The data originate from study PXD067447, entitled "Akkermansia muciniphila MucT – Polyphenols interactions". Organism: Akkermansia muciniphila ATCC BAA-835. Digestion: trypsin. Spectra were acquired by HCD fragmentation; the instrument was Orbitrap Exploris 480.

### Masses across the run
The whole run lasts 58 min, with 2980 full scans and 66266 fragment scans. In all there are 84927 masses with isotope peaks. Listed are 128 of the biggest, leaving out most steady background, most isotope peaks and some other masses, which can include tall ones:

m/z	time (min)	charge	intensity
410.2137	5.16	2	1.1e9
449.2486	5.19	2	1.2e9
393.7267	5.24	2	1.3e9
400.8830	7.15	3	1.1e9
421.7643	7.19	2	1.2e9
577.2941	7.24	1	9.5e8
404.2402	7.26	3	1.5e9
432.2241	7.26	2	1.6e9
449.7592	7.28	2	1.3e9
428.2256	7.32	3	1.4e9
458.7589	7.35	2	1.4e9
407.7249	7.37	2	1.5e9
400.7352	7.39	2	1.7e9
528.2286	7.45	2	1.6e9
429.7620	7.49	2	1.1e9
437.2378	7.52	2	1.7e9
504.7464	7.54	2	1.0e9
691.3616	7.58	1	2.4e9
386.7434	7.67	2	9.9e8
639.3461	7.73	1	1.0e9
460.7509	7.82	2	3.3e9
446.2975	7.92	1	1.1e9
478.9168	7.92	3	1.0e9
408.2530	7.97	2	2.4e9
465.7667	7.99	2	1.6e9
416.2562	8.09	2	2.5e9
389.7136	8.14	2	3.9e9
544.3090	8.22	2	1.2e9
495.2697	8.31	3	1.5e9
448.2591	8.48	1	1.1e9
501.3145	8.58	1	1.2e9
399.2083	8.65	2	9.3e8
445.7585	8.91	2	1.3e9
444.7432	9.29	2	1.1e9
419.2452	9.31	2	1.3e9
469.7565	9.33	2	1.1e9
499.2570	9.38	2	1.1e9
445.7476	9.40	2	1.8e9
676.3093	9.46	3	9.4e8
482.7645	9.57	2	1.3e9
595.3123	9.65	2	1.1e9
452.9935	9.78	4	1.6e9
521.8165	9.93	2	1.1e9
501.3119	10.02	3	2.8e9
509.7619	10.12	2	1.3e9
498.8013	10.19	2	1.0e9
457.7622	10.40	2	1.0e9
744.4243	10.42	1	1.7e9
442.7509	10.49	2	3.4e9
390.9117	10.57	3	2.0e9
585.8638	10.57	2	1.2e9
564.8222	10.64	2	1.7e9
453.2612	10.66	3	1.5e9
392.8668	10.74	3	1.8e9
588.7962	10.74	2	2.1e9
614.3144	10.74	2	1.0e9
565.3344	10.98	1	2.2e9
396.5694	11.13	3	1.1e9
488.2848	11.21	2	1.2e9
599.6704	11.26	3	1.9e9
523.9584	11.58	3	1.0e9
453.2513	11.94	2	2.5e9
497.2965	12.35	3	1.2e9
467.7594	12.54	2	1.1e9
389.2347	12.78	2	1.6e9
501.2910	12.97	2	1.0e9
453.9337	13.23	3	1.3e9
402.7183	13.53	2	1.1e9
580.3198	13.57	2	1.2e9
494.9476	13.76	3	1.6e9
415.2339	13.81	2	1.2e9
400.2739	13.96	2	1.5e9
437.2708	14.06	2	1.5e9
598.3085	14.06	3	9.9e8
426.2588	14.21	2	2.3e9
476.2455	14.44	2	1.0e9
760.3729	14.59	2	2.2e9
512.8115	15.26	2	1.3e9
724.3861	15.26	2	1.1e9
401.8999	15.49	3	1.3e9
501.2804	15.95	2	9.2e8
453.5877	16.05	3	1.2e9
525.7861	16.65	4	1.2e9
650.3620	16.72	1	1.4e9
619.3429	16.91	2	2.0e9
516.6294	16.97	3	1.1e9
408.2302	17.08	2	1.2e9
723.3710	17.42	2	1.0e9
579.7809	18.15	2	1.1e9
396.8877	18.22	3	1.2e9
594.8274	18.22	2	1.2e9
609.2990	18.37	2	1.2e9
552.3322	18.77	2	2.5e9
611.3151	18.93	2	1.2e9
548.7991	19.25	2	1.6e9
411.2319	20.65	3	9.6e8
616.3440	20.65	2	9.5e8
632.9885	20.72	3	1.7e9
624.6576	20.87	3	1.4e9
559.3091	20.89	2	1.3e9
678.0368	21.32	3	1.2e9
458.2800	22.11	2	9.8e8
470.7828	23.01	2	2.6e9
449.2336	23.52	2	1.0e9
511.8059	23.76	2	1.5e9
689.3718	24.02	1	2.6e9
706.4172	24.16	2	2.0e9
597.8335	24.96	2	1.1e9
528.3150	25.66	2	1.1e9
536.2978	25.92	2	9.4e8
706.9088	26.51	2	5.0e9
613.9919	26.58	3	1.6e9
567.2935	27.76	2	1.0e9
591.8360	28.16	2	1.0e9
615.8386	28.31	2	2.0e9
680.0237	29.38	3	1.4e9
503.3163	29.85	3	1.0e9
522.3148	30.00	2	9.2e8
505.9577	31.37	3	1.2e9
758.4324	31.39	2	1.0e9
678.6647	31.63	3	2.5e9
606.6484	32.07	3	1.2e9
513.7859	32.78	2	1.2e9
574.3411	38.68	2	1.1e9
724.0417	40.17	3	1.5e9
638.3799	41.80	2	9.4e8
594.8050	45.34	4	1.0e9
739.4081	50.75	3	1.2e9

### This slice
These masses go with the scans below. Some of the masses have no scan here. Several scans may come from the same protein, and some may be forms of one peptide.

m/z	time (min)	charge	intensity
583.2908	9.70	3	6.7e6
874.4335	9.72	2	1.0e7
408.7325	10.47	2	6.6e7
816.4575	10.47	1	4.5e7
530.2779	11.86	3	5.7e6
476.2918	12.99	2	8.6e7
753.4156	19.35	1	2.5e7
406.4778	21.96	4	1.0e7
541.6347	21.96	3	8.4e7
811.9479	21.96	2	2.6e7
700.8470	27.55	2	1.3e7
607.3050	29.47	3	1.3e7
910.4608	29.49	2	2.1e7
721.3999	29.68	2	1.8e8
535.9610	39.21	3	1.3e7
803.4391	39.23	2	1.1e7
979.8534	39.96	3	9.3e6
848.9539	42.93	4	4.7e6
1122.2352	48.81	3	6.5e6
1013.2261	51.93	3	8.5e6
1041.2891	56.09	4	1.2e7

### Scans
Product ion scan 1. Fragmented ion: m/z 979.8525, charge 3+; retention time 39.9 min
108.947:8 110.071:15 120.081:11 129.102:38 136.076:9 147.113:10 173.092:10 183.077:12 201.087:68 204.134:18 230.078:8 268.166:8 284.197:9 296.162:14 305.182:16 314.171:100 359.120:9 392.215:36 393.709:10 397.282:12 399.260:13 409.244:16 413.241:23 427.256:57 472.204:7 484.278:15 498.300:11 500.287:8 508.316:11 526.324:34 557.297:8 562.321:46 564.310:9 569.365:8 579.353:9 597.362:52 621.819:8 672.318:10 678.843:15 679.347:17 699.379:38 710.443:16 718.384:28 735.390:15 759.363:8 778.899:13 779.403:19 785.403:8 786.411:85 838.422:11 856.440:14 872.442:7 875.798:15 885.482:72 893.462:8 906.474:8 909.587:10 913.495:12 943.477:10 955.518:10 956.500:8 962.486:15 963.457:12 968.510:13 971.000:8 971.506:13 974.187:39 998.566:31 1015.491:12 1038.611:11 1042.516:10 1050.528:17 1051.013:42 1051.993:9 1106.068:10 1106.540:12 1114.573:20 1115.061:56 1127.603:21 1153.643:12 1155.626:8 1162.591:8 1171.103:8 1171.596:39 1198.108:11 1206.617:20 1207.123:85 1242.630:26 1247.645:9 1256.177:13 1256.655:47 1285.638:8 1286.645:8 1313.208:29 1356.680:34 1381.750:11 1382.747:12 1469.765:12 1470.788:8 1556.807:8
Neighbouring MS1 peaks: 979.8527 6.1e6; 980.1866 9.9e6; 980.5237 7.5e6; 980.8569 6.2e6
Fragment assignments: 147.113 y1, 204.134 y2, 305.182 y3, 392.215 y4, 562.321 y6, 699.379 y7, 786.411 y8, 393.709 y8^2, 885.482 y9, 998.566 y10, 1127.603 y11, 564.310 y11^2, 1242.630 y12, 621.819 y12^2, 1356.680 y13, 678.843 y13^2, 1469.765 y14, 735.390 y14^2, 1556.807 y15, 778.899 y15^2, 1171.103 y22^2, 1206.617 y23^2, 201.087 b2, 314.171 b3, 427.256 b4, 526.324 b5, 597.362 b6, 710.443 b7, 909.587 b9, 1038.611 b10, 1153.643 b11, 1381.750 b13, 129.102 y1-18, 1162.591 y22-17^2, 1198.108 y23-17^2, 1247.645 y24-17^2, 183.077 b2-18, 296.162 b3-18, 409.244 b4-18, 508.316 b5-18, 579.353 b6-18, 173.092 a2, 399.260 a4, 569.365 a6, 974.187 precursor-17^3, 230.078 internal ND, 284.197 internal LVA, 359.120 internal NDE, 397.282 internal AILV, 472.204 internal LNDE, 110.071 H immonium, 679.347 y13^2 13C, 779.403 y15^2 13C, 1382.747 b13 13C
Peptide call: EAILVAIKAEDLDSLNDEIVSHGLSTGK, confident

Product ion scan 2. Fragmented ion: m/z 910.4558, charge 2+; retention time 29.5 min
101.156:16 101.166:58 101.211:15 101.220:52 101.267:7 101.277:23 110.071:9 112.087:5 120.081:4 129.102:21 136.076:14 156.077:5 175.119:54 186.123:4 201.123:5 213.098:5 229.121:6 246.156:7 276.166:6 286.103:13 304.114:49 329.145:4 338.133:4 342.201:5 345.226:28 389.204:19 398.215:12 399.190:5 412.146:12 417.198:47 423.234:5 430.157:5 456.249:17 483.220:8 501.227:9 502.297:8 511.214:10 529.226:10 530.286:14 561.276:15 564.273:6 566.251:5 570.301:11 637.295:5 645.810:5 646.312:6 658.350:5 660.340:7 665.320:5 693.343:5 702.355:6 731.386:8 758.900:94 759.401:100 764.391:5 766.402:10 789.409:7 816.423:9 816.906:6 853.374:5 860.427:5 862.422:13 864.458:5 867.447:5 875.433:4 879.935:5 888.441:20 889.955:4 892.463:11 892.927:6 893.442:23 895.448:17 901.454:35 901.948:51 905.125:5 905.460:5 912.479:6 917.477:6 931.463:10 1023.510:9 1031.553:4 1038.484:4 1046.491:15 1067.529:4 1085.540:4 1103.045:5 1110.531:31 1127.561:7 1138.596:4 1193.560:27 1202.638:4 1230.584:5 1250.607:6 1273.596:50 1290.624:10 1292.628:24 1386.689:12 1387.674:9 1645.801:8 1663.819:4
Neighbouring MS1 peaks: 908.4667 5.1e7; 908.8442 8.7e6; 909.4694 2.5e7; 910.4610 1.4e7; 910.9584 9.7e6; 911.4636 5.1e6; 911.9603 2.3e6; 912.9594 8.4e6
Fragment assignments: 175.119 y1, 276.166 y2, 423.234 y3, 570.301 y4, 456.249 y7^2, 1127.561 y9, 564.273 y9^2, 1290.624 y10, 645.810 y10^2, 702.355 y11^2, 758.900 y12^2, 816.423 y13^2, 304.114 b3, 417.198 b4, 530.286 b5, 693.343 b6, 1250.607 b11, 1645.801 b14, 766.402 y6-17, 1023.510 y8-17, 1110.531 y9-17, 1273.596 y10-17, 637.295 y10-17^2, 1386.689 y11-17, 286.103 b3-18, 399.190 b4-18, 389.204 a4, 901.454 precursor-18^2, 901.948 precursor-17^2, 201.123 internal DL-28, 229.121 internal DL, 342.201 internal DLI, 112.087 R-17 immonium, 120.081 F immonium, 136.076 Y immonium, 646.312 y10^2 13C, 759.401 y12^2 13C
Peptide call: STDLIYSEQGRFFTR, confident
Likely also present: EADGGVVFDAEAVYGKGH [z=2] - 156.077 y1, 213.098 y2, 398.215 y4, 430.157 b5, 529.226 b6, 561.276 y5, 731.386 y7, 860.427 y8, 931.463 y9, 1046.491 y10, 1193.560 y11, 1292.628 y12

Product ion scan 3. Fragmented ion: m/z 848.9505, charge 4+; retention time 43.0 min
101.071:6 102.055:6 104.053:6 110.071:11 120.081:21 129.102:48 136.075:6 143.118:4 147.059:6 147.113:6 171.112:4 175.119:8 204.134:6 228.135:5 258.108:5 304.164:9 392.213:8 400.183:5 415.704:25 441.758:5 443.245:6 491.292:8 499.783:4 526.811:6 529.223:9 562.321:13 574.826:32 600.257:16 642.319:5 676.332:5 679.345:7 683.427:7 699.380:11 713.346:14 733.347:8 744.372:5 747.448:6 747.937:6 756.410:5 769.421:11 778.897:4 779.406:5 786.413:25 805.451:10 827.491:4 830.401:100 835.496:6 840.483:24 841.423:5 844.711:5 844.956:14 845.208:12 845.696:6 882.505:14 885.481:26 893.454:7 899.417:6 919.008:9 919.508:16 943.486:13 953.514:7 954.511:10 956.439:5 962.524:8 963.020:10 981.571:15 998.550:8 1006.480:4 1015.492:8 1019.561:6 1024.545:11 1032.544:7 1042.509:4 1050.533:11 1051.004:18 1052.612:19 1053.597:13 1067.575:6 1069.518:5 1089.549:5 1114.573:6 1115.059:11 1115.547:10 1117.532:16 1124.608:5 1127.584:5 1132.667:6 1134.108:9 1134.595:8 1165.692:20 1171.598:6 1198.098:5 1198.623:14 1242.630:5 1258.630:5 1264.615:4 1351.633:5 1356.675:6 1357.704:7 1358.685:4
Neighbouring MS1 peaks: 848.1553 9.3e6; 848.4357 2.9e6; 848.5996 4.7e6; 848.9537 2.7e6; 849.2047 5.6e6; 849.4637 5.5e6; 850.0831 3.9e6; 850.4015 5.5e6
Relative to scan 1, the neutral mass is about 455.24 Da heavier. Shared peaks include that scan's y6, y7, y8, y9, y10, y12, y13 and y15^2. Shifted by that mass: scan 1's b3 to 769.421 (b7 here), b4 to 882.505 (b8 here), b5 to 981.571 (b9 here), b6 to 1052.612 (b10 here), b7 to 1165.692 (b11 here).
Fragment assignments: 147.113 y1, 204.134 y2, 392.213 y4, 562.321 y6, 699.380 y7, 786.413 y8, 885.481 y9, 443.245 y9^2, 998.550 y10, 499.783 y10^2, 1242.630 y12, 1356.675 y13, 778.897 y15^2, 1114.573 y21^2, 171.112 b2, 769.421 b7, 882.505 b8, 441.758 b8^2, 981.571 b9, 491.292 b9^2, 1052.612 b10, 526.811 b10^2, 1165.692 b11, 747.448 b14^2, 919.008 b17^2, 962.524 b18^2, 129.102 y1-18, 1006.480 y19-17^2, 953.514 b18-18^2, 1067.575 b20-17^2, 1124.608 b21-18^2, 143.118 a2, 844.711 precursor-17^4, 102.055 E immonium, 110.071 H immonium, 779.406 y15^2 13C, 844.956 precursor-17^4 13C, 845.208 precursor-17^4 13C2, 919.508 b17^2 13C, 963.020 b18^2 13C
Peptide call: GLEREAILVAIKAEDLDSLNDEIVSHGLSTGK, probable

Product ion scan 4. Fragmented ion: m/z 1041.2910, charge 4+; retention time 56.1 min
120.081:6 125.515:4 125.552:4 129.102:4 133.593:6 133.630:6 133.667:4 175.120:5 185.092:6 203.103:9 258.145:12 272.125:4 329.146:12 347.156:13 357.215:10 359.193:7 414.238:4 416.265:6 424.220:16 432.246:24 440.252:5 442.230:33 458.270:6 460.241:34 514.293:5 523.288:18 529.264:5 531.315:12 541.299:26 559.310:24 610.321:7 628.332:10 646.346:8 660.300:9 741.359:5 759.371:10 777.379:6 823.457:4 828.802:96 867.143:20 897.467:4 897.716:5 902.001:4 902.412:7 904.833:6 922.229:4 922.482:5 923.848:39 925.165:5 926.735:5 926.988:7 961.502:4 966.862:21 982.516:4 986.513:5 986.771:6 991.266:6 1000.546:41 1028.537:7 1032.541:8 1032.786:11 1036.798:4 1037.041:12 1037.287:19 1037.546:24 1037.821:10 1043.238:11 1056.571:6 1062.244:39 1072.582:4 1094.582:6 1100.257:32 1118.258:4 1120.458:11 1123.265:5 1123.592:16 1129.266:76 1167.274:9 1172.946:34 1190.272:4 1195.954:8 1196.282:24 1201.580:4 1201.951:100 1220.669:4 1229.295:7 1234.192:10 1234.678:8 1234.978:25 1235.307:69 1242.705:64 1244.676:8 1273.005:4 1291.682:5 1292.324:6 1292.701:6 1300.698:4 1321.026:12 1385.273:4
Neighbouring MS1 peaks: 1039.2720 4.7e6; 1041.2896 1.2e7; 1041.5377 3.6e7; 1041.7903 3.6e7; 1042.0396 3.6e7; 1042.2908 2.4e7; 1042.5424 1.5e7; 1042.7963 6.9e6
Fragment assignments: 175.120 y1, 416.265 y3, 823.457 y14^2, 1242.705 y23^2, 828.802 y23^3, 867.143 y24^3, 904.833 y25^3, 1385.273 y26^2, 923.848 y26^3, 966.862 y27^3, 1000.546 y28^3, 1043.238 y29^3, 1062.244 y30^3, 1100.257 y31^3, 1129.266 y32^3, 1172.946 y33^3, 1201.951 y34^3, 1234.978 y35^3, 1291.682 y37^3, 203.103 b2, 347.156 b4, 460.241 b5, 559.310 b6, 646.346 b7, 777.379 b8, 1056.571 y9-17, 1234.192 y23-17^2, 185.092 b2-18, 272.125 b3-18, 329.146 b4-18, 442.230 b5-18, 541.299 b6-18, 628.332 b7-18, 759.371 b8-18, 432.246 a5, 531.315 a6, 1036.798 precursor-18^4, 1037.041 precursor-17^4, 258.145 internal SGL, 357.215 internal SGLV, 359.193 internal TSGL, 1037.287 precursor-17^4 13C, 1037.546 precursor-17^4 13C2, 1235.307 y35^3 13C
Peptide call: TTSGLVSMSNGQTEGLDPATANLATVIRTAMTRLASEIQR, confident

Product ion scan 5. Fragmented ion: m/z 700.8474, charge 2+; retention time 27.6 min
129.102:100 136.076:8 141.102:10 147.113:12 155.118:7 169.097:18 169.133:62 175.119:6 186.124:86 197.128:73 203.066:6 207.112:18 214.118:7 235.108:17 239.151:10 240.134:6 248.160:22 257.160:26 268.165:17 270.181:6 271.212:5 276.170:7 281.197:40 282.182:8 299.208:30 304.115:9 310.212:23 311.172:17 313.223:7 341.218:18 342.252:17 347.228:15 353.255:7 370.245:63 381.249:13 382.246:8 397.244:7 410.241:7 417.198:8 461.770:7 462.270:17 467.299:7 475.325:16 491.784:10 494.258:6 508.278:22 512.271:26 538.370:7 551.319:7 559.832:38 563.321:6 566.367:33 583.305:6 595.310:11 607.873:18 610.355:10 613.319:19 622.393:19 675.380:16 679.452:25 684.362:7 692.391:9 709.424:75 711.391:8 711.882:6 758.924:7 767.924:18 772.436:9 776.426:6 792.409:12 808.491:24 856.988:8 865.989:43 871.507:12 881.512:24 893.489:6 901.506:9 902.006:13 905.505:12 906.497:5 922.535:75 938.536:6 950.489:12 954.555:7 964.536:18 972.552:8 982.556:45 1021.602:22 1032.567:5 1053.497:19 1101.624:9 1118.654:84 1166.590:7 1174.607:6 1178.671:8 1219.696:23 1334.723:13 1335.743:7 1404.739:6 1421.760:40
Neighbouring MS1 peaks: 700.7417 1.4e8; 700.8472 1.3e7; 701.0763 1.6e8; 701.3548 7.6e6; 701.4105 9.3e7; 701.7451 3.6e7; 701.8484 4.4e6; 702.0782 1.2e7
Fragment assignments: 147.113 y1, 248.160 y2, 508.278 y4, 950.489 y10, 1053.497 y11, 1166.590 y12, 235.108 b2, 129.102 y1-18, 207.112 a2, 136.076 Y immonium
Peptide call: AYLCGGGASLPYTK, probable
Likely also present: GKIAPVISDTPVNVSFKVTK [z=3] - 186.124 b2, 299.208 b3, 347.228 y3, 370.245 b4, 467.299 b5, 475.325 y4, 566.367 b6, 622.393 y5, 679.452 b7, 709.424 y6, 808.491 y7, 881.512 b9, 922.535 y8, 982.556 b10, 1021.602 y9, 1118.654 y10, 1178.671 b12, 1219.696 y11, 1334.723 y12, 1421.760 y13

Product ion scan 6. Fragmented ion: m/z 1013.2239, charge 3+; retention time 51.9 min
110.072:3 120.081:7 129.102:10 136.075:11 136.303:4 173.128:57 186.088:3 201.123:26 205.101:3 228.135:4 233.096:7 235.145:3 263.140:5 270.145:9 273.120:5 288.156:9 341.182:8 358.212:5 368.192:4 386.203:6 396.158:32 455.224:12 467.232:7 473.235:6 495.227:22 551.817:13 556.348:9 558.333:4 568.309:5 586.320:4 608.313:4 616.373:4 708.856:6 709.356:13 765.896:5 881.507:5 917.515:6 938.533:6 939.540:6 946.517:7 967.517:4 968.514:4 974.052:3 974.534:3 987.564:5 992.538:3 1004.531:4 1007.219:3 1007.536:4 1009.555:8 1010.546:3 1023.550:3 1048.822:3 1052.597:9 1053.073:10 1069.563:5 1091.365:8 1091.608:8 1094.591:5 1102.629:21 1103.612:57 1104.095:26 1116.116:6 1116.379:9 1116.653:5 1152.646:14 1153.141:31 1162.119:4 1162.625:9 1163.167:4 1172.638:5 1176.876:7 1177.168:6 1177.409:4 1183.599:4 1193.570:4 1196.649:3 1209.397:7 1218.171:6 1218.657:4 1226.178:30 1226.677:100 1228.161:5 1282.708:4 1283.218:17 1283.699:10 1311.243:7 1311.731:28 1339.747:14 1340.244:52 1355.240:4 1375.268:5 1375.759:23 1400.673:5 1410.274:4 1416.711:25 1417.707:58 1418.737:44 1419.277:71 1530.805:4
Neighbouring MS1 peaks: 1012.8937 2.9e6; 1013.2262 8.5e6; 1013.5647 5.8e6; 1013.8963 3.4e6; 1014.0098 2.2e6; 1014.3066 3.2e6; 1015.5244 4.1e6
Fragment assignments: 616.373 y5, 1102.629 y9, 551.817 y9^2, 974.052 y16^2, 1009.555 y17^2, 1053.073 y18^2, 1103.612 y19^2, 1153.141 y20^2, 1226.677 y21^2, 1283.218 y22^2, 1311.731 y23^2, 1340.244 y24^2, 1375.759 y25^2, 1419.277 y26^2, 946.517 y26^3, 201.123 b2, 288.156 b3, 473.235 b6, 586.320 b7, 968.514 b19^2, 129.102 y1-18, 987.564 y8-18, 1094.591 y19-18^2, 1218.171 y21-17^2, 1410.274 y26-18^2, 270.145 b3-18, 341.182 b4-18, 455.224 b6-18, 568.309 b7-18, 173.128 a2, 1007.219 precursor-18^3, 1007.536 precursor-17^3, 186.088 internal AGG, 228.135 internal GGI, 273.120 internal SAGG, 358.212 internal IPF, 120.081 F immonium
Peptide call: SISAGGIFVTSAIAREFN[Deamidated]IPFLEAERLK, likely

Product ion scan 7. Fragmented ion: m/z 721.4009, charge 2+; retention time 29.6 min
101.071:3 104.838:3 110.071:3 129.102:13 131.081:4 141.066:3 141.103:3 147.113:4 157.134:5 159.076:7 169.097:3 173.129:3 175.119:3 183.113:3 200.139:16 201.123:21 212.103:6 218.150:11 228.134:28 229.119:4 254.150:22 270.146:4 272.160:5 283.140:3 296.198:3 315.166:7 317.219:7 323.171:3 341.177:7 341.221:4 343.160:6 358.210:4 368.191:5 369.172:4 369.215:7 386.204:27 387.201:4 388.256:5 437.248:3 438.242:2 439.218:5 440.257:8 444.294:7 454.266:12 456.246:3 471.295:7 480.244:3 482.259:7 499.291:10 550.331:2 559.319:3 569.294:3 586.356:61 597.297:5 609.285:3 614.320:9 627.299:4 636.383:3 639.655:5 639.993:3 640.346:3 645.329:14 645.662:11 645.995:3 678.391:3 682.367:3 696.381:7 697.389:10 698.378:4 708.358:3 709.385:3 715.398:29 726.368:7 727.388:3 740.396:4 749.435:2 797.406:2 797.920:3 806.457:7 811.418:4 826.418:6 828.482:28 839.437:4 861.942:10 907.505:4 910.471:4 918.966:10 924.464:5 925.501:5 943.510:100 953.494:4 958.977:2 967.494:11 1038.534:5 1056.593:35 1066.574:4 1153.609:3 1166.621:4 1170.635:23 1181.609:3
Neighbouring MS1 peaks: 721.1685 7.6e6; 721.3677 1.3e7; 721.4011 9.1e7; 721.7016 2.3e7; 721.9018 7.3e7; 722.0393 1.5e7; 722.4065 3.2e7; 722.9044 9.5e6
Fragment assignments: 147.113 y1, 218.150 y2, 317.219 y3, 388.256 y4, 586.356 y6, 715.398 y7, 828.482 y8, 943.510 y9, 1056.593 y10, 1170.635 y11, 159.076 b2, 272.160 b3, 386.204 b4, 499.291 b5, 614.320 b6, 953.494 b9, 129.102 y1-18, 200.139 y2-18, 201.123 y2-17, 471.295 y5-18, 697.389 y7-18, 698.378 y7-17, 925.501 y9-18, 1153.609 y11-17, 141.066 b2-18, 254.150 b3-18, 368.191 b4-18, 482.259 b5-17, 709.385 b7-18, 131.081 a2, 358.210 a4, 228.134 internal LN, 270.146 internal PTA, 315.166 internal SLN, 341.221 internal LNI, 343.160 internal NID, 369.215 internal PTAV, 456.246 internal LNID
Peptide call: ASLNIDLEPTAVAK, confident
Likely also present: DIPNAGDEALKNLDHDGVIR [z=3] - 175.119 y1, 229.119 b2, 444.294 y4, 559.319 y5, 696.381 y6, 1038.534 y9, 1166.621 y10

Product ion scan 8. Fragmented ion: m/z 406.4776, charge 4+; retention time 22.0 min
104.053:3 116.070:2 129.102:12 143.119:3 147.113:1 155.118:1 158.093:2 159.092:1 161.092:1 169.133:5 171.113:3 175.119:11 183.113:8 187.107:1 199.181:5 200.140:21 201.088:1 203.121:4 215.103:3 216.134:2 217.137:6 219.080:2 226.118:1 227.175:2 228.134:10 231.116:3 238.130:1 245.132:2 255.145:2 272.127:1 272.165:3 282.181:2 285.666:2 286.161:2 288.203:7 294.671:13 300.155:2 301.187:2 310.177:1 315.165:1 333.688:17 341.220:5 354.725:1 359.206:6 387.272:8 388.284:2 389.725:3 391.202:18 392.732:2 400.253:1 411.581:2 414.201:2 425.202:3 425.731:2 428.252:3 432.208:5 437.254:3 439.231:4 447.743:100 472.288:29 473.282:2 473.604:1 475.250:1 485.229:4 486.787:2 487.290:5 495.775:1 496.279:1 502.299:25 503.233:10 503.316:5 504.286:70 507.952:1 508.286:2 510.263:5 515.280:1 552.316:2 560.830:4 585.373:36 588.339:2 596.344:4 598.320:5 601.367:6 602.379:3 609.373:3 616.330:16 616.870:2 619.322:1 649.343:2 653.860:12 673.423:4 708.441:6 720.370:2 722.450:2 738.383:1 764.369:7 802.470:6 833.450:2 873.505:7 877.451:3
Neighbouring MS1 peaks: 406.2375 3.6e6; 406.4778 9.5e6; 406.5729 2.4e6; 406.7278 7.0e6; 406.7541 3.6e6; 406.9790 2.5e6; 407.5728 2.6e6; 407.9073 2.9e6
Fragment assignments: 175.119 y1, 510.263 y4, 333.688 y5^2, 391.202 y6^2, 447.743 y7^2, 504.286 y8^2, 560.830 y9^2, 596.344 y10^2, 653.860 y11^2, 507.952 y13^3, 159.092 b3^2, 432.208 b4, 616.330 b6, 158.093 y1-17, 649.343 y5-17, 764.369 y6-17, 877.451 y7-17, 439.231 y7-17^2, 495.775 y8-17^2, 552.316 y9-17^2, 300.155 b3-17, 414.201 b4-18, 598.320 b6-18, 161.092 a2, 588.339 a6, 199.181 internal LI-28, 216.134 internal SK, 227.175 internal LI, 315.165 internal KDA, 428.252 internal KDAL, 496.279 y8-17^2 13C
Peptide call: TSKDALILDRYATR, confident
Likely also present: IMVAEAVDLKK [z=3] - 147.113 y1, 245.132 b2, 503.316 y4, 673.423 y6, 802.470 y7, 873.505 y8

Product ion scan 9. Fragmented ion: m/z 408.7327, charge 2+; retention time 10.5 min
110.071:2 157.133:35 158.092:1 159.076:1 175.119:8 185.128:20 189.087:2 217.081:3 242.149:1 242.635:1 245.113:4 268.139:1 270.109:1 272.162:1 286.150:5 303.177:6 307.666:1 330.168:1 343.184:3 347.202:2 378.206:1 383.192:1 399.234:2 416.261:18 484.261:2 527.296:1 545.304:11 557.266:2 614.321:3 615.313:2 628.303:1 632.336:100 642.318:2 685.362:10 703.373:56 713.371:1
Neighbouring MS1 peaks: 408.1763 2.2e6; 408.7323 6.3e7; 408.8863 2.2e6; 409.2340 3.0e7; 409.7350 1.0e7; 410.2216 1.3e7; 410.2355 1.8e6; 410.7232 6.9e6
Fragment assignments: 175.119 y1, 303.177 y2, 416.261 y3, 545.304 y4, 632.336 y5, 703.373 y6, 185.128 b2, 272.162 b3, 158.092 y1-17, 286.150 y2-17, 399.234 y3-17, 527.296 y4-18, 614.321 y5-18, 615.313 y5-17, 307.666 y5-18^2, 685.362 y6-18, 343.184 y6-18^2, 383.192 b4-18, 157.133 a2, 159.076 internal AS, 189.087 internal SE-28, 217.081 internal SE, 242.149 internal IQ, 330.168 internal SEI
Peptide call: LASEIQR, confident
Likely also present: ARVDDALHATR [z=3] - 347.202 y3, 484.261 y4, 557.266 b5, 628.303 b6

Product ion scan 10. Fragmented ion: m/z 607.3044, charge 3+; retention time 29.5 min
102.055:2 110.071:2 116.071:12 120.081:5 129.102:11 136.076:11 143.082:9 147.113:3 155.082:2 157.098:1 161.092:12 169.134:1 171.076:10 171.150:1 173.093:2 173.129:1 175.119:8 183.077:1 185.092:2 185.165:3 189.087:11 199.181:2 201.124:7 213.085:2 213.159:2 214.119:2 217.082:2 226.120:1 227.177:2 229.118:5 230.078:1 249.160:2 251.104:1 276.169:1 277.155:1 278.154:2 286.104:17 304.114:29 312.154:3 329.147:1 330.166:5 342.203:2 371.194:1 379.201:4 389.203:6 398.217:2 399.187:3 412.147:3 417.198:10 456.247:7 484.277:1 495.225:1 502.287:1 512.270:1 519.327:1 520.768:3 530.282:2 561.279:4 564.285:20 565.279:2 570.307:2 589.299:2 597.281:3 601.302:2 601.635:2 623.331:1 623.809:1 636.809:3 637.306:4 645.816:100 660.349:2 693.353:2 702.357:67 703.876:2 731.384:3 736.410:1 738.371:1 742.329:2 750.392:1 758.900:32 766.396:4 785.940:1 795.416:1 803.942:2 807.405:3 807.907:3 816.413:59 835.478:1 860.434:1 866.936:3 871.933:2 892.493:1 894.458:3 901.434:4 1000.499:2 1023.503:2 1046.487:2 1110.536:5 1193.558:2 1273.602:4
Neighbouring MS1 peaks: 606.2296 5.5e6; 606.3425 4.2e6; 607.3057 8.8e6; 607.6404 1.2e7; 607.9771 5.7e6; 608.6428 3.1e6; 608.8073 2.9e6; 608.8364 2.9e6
The same neutral mass as scan 2, in a different charge state and at about the same time. Recurring here: that scan's y2, y4, y7^2, y9^2, y10^2, y11^2, y12^2 and y13^2.
Fragment assignments: 175.119 y1, 276.169 y2, 570.307 y4, 456.247 y7^2, 520.768 y8^2, 564.285 y9^2, 645.816 y10^2, 702.357 y11^2, 758.900 y12^2, 816.413 y13^2, 866.936 y14^2, 189.087 b2, 304.114 b3, 417.198 b4, 530.282 b5, 693.353 b6, 766.396 y6-17, 894.458 y7-17, 1023.503 y8-17, 1110.536 y9-17, 1273.602 y10-17, 636.809 y10-18^2, 637.306 y10-17^2, 750.392 y12-17^2, 807.405 y13-18^2, 807.907 y13-17^2, 171.076 b2-18, 286.104 b3-18, 399.187 b4-18, 512.270 b5-18, 161.092 a2, 389.203 a4, 502.287 a5, 601.302 precursor-18^3, 199.181 internal LI-28, 201.124 internal DL-28, 217.082 internal TD, 227.177 internal LI, 229.118 internal DL, 249.160 internal IY-28, 251.104 internal YS, 277.155 internal IY, 312.154 internal TDL-18, 330.166 internal TDL, 342.203 internal DLI, 102.055 E immonium, 120.081 F immonium, 136.076 Y immonium, 601.635 precursor-18^3 13C
Peptide call: STDLIYSEQGRFFTR, confident
Likely also present: EADGGVVFDAEAVYGKGH [z=3] - 398.217 y4, 561.279 y5, 660.349 y6, 731.384 y7, 1046.487 y10, 1193.558 y11

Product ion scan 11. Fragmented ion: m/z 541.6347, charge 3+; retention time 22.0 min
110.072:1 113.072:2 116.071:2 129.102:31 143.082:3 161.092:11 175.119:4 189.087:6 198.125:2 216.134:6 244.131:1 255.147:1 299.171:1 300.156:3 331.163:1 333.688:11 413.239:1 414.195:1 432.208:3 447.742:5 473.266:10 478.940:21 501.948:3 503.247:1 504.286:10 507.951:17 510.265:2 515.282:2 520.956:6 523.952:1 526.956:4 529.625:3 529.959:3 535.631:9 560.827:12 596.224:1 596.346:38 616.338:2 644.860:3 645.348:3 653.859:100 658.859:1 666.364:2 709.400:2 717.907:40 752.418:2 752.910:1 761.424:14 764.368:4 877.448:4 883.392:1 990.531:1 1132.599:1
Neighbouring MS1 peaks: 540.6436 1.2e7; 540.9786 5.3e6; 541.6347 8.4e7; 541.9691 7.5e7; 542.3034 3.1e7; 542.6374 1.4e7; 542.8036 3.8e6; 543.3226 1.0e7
Same neutral mass as scan 8, in a different charge state and at about the same time. Shared peaks include scan 8's y4, y5^2, y7^2, y8^2, y9^2, y10^2, y11^2 and y13^3.
Fragment assignments: 175.119 y1, 510.265 y4, 666.364 y5, 333.688 y5^2, 447.742 y7^2, 504.286 y8^2, 560.827 y9^2, 596.346 y10^2, 653.859 y11^2, 717.907 y12^2, 478.940 y12^3, 761.424 y13^2, 507.951 y13^3, 189.087 b2, 432.208 b4, 503.247 b5, 764.368 y6-17, 877.448 y7-17, 990.531 y8-17, 644.860 y11-18^2, 645.348 y11-17^2, 709.400 y12-17^2, 752.418 y13-18^2, 752.910 y13-17^2, 299.171 b3-18, 300.156 b3-17, 414.195 b4-18, 413.239 b8-17^2, 161.092 a2, 535.631 precursor-18^3, 198.125 internal SK-18, 216.134 internal SK, 244.131 internal KD, 331.163 internal SKD
Peptide call: TSKDALILDRYATR, confident

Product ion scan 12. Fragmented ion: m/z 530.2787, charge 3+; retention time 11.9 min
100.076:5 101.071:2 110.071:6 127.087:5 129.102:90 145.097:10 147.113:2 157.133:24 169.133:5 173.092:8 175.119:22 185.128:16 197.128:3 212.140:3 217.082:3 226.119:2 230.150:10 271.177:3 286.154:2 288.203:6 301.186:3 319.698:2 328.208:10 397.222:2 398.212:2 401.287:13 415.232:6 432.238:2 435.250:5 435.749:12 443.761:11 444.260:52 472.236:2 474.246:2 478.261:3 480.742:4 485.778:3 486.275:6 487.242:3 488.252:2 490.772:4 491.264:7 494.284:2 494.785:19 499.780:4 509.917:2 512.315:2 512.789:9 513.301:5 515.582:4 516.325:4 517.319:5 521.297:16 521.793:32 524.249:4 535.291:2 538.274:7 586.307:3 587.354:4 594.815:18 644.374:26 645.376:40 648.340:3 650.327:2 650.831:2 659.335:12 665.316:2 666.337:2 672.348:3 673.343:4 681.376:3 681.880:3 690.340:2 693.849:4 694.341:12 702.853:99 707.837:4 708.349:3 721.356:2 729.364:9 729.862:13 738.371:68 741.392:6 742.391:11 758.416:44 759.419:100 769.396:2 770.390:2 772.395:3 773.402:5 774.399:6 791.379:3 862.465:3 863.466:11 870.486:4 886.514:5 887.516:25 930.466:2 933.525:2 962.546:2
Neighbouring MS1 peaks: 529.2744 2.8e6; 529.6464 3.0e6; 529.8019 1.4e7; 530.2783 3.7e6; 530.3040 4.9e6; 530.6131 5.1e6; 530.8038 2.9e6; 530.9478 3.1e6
Fragment assignments: 175.119 y1, 791.379 y6, 474.246 y7^2, 538.274 y8^2, 594.815 y9^2, 659.335 y10^2, 702.853 y11^2, 738.371 y12^2, 185.128 b2, 586.307 y9-17^2, 650.327 y10-18^2, 693.849 y11-18^2, 694.341 y11-17^2, 729.364 y12-18^2, 729.862 y12-17^2, 157.133 a2, 101.071 Q immonium, 110.071 H immonium, 650.831 y10-18^2 13C
Peptide call: LASEIQRTTNHYR, confident

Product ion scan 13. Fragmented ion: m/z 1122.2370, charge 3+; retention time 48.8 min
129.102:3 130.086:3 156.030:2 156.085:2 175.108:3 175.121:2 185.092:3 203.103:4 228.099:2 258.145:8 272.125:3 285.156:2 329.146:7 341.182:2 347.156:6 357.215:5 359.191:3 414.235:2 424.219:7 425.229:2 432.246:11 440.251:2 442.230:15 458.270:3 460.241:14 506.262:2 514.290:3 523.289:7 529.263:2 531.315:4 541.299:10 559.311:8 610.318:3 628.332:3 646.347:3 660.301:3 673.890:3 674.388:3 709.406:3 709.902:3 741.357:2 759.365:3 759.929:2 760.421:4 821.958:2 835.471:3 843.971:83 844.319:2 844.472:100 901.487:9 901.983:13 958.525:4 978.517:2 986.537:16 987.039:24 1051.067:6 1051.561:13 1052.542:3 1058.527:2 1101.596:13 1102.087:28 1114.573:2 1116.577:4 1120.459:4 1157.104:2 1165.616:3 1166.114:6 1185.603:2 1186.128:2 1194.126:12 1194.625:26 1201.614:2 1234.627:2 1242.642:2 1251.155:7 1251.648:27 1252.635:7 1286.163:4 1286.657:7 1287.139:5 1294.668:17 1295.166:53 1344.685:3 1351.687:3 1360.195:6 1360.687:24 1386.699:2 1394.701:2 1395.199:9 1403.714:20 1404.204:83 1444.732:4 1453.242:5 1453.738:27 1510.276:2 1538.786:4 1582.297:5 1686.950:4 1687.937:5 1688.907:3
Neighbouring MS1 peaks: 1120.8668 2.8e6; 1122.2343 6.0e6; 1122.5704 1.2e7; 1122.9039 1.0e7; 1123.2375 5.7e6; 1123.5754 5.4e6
Relative to scan 4, this peptide measures about 797.45 Da lighter. The peaks in common include scan 4's b2, b4, b5, b6, b7 and y1. Shifted by that mass, divided by the ion's charge: scan 4's y23^2 to 843.971 (y16^2 here), y26^2 to 986.537 (y19^2 here).
Fragment assignments: 175.121 y1, 673.890 y12^2, 709.406 y13^2, 759.929 y14^2, 1686.950 y16, 843.971 y16^2, 901.487 y17^2, 986.537 y19^2, 1051.067 y20^2, 1101.596 y21^2, 1165.616 y22^2, 1194.126 y23^2, 1251.155 y24^2, 1294.668 y25^2, 1360.195 y26^2, 1403.714 y27^2, 1453.242 y28^2, 203.103 b2, 347.156 b4, 460.241 b5, 559.311 b6, 646.347 b7, 359.191 y6-18^2, 835.471 y16-17^2, 1157.104 y22-17^2, 1185.603 y23-17^2, 1242.642 y24-17^2, 1286.163 y25-17^2, 1351.687 y26-17^2, 1394.701 y27-18^2, 1395.199 y27-17^2, 1444.732 y28-17^2, 185.092 b2-18, 272.125 b3-18, 329.146 b4-18, 442.230 b5-18, 541.299 b6-18, 628.332 b7-18, 759.365 b8-18, 175.108 a2, 432.246 a5, 531.315 a6, 1116.577 precursor-17^3, 258.145 internal SGL, 341.182 internal PATA, 357.215 internal SGLV, 674.388 y12^2 13C, 709.902 y13^2 13C, 844.472 y16^2 13C, 901.983 y17^2 13C, 987.039 y19^2 13C, 1051.561 y20^2 13C, 1166.114 y22^2 13C, 1194.625 y23^2 13C, 1286.657 y25-17^2 13C
Peptide call: TTSGLVSMSNGQTEGLDPATANLATVIRTAMTR, confident

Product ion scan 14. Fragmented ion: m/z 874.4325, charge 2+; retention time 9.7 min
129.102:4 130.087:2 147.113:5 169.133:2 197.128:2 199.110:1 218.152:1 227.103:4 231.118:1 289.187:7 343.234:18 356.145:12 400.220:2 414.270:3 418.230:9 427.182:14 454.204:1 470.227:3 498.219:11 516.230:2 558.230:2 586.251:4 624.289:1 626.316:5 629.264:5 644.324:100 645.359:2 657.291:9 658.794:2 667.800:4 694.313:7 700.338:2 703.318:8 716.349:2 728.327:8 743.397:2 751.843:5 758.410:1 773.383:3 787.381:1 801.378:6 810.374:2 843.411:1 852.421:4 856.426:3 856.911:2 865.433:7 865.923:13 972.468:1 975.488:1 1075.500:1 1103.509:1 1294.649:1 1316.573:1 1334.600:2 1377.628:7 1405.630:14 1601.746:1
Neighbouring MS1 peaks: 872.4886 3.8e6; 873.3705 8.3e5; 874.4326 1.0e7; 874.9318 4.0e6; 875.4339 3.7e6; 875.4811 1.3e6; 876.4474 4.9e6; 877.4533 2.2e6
Fragment assignments: 147.113 y1, 343.234 y3, 414.270 y4, 645.359 y7, 975.488 y10, 1294.649 y12, 454.204 b4, 972.468 b8, 1103.509 b9, 624.289 b11^2, 1334.600 b12, 667.800 b12^2, 1405.630 b13, 703.318 b13^2, 751.843 b14^2, 1601.746 b15, 801.378 b15^2, 129.102 y1-18, 130.087 y1-17, 1316.573 b12-18, 658.794 b12-18^2, 694.313 b13-18^2, 1377.628 a13, 865.433 precursor-18^2, 865.923 precursor-17^2
Peptide call: TTNHYRAQMSGSAPVK, confident

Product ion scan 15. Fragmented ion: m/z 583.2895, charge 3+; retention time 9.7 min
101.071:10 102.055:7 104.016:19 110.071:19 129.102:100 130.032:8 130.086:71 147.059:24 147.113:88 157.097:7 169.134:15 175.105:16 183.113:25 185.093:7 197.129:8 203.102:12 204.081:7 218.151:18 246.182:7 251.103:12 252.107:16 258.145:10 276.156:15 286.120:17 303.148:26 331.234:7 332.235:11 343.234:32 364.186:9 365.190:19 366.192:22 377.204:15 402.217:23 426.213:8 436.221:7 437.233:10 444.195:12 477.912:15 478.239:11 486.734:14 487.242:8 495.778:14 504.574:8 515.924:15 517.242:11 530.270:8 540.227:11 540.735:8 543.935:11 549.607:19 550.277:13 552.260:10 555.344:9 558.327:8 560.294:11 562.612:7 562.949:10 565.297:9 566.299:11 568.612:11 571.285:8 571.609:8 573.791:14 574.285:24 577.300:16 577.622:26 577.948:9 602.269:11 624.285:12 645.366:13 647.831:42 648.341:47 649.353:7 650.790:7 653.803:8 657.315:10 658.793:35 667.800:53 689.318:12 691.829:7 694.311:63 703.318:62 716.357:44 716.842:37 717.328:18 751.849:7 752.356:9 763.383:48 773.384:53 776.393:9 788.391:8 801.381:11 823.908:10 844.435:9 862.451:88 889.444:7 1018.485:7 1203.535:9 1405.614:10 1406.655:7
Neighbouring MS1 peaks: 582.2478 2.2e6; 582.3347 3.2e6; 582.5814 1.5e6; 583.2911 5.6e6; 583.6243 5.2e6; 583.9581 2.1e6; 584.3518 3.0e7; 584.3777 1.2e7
The same neutral mass as scan 14, at another charge and at about the same time. Shared peaks include that scan's b12^2, b13, b13^2, b14^2, b15^2, y1, y3 and y7.
Fragment assignments: 147.113 y1, 246.182 y2, 343.234 y3, 558.327 y6, 645.366 y7, 776.393 y8, 566.299 y11^2, 647.831 y12^2, 716.357 y13^2, 477.912 y13^3, 515.924 y14^3, 823.908 y15^2, 549.607 y15^3, 203.102 b2, 773.384 b6, 486.734 b8^2, 552.260 b9^2, 624.285 b11^2, 667.800 b12^2, 1405.614 b13, 703.318 b13^2, 751.849 b14^2, 801.381 b15^2, 129.102 y1-18, 130.086 y1-17, 185.093 b2-18, 658.793 b12-18^2, 694.311 b13-18^2, 175.105 a2, 577.622 precursor-17^3, 487.242 internal RAQM, 101.071 Q immonium, 110.071 H immonium, 752.356 b14^2 13C
Peptide call: TTNHYRAQMSGSAPVK, confident

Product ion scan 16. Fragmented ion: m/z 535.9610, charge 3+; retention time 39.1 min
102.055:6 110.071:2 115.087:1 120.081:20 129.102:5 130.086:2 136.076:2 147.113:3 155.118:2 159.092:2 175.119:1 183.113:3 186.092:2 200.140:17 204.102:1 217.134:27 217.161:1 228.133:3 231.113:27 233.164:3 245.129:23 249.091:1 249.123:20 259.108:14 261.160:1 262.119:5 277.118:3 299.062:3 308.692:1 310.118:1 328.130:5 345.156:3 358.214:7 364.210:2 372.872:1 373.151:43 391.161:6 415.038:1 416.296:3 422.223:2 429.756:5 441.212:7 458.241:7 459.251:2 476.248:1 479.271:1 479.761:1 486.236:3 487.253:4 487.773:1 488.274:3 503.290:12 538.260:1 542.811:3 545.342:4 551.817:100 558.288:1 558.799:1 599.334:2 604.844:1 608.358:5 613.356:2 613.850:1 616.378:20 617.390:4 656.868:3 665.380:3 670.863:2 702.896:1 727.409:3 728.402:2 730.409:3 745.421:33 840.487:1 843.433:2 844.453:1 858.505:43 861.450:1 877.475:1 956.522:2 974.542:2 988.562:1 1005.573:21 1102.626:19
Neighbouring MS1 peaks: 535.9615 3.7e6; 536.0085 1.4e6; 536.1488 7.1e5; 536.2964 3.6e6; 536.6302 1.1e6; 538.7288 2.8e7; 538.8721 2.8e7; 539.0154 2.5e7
Fragment assignments: 147.113 y1, 416.296 y3, 545.342 y4, 616.378 y5, 308.692 y5^2, 745.421 y6, 858.505 y7, 429.756 y7^2, 1005.573 y8, 503.290 y8^2, 1102.626 y9, 551.817 y9^2, 608.358 y10^2, 665.380 y11^2, 277.118 b2, 391.161 b3, 861.450 b7, 129.102 y1-18, 130.086 y1-17, 200.140 y3-17^2, 727.409 y6-18, 364.210 y6-18^2, 840.487 y7-18, 542.811 y9-18^2, 656.868 y11-17^2, 259.108 b2-18, 373.151 b3-18, 486.236 b4-18, 843.433 b7-18, 102.055 a1, 249.123 a2, 217.134 internal PF-28, 228.133 internal NI, 233.164 internal FL-28, 245.129 internal PF, 261.160 internal FL, 262.119 internal FN, 358.214 internal IPF, 487.253 internal PFLE, 120.081 F immonium
Peptide call: EFNIPFLEAERLK, confident

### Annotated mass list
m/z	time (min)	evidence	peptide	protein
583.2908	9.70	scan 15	TTNHYRAQMSGSAPVK	Cell division protein FtsA (B2UR42)
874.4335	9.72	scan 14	TTNHYRAQMSGSAPVK	Cell division protein FtsA (B2UR42)
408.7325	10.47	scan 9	LASEIQR	Cell division protein FtsA (B2UR42)
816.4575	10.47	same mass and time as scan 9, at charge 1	LASEIQR	Cell division protein FtsA (B2UR42)
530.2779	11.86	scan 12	LASEIQRTTNHYR	Cell division protein FtsA (B2UR42)
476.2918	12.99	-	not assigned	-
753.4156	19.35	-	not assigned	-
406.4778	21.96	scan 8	TSKDALILDRYATR	Cell division protein FtsA (B2UR42)
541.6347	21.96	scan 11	TSKDALILDRYATR	Cell division protein FtsA (B2UR42)
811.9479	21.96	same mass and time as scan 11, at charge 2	TSKDALILDRYATR	Cell division protein FtsA (B2UR42)
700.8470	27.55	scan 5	AYLCGGGASLPYTK	Cell division protein FtsA (B2UR42)
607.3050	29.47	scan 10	STDLIYSEQGRFFTR	Cell division protein FtsA (B2UR42)
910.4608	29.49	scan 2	STDLIYSEQGRFFTR	Cell division protein FtsA (B2UR42)
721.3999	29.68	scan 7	ASLNIDLEPTAVAK	Cell division protein FtsA (B2UR42)
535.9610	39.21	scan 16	EFNIPFLEAERLK	Cell division protein FtsA (B2UR42)
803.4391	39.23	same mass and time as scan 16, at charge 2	EFNIPFLEAERLK	Cell division protein FtsA (B2UR42)
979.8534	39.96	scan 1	EAILVAIKAEDLDSLNDEIVSHGLSTGK	Cell division protein FtsA (B2UR42)
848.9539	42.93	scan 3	GLEREAILVAIKAEDLDSLNDEIVSHGLSTGK	Cell division protein FtsA (B2UR42)
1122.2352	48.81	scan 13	TTSGLVSMSNGQTEGLDPATANLATVIRTAMTR	Cell division protein FtsA (B2UR42)
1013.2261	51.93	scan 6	SISAGGIFVTSAIAREFN[Deamidated]IPFLEAERLK (uncertain)	Cell division protein FtsA (B2UR42), if the peptide is right
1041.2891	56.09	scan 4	TTSGLVSMSNGQTEGLDPATANLATVIRTAMTRLASEIQR	Cell division protein FtsA (B2UR42)

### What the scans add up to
- Scans 1, 2, 3, 4, 5, 7, 8, 9, 10, 11, 12, 13, 14, 15 and 16: 12 peptides of Cell division protein FtsA (Amuc_1101, B2UR42). These scans cover residues 7-20, 108-139, 171-185, 201-283 and 335-348 of its 594 residues. Scan 6 may belong here too.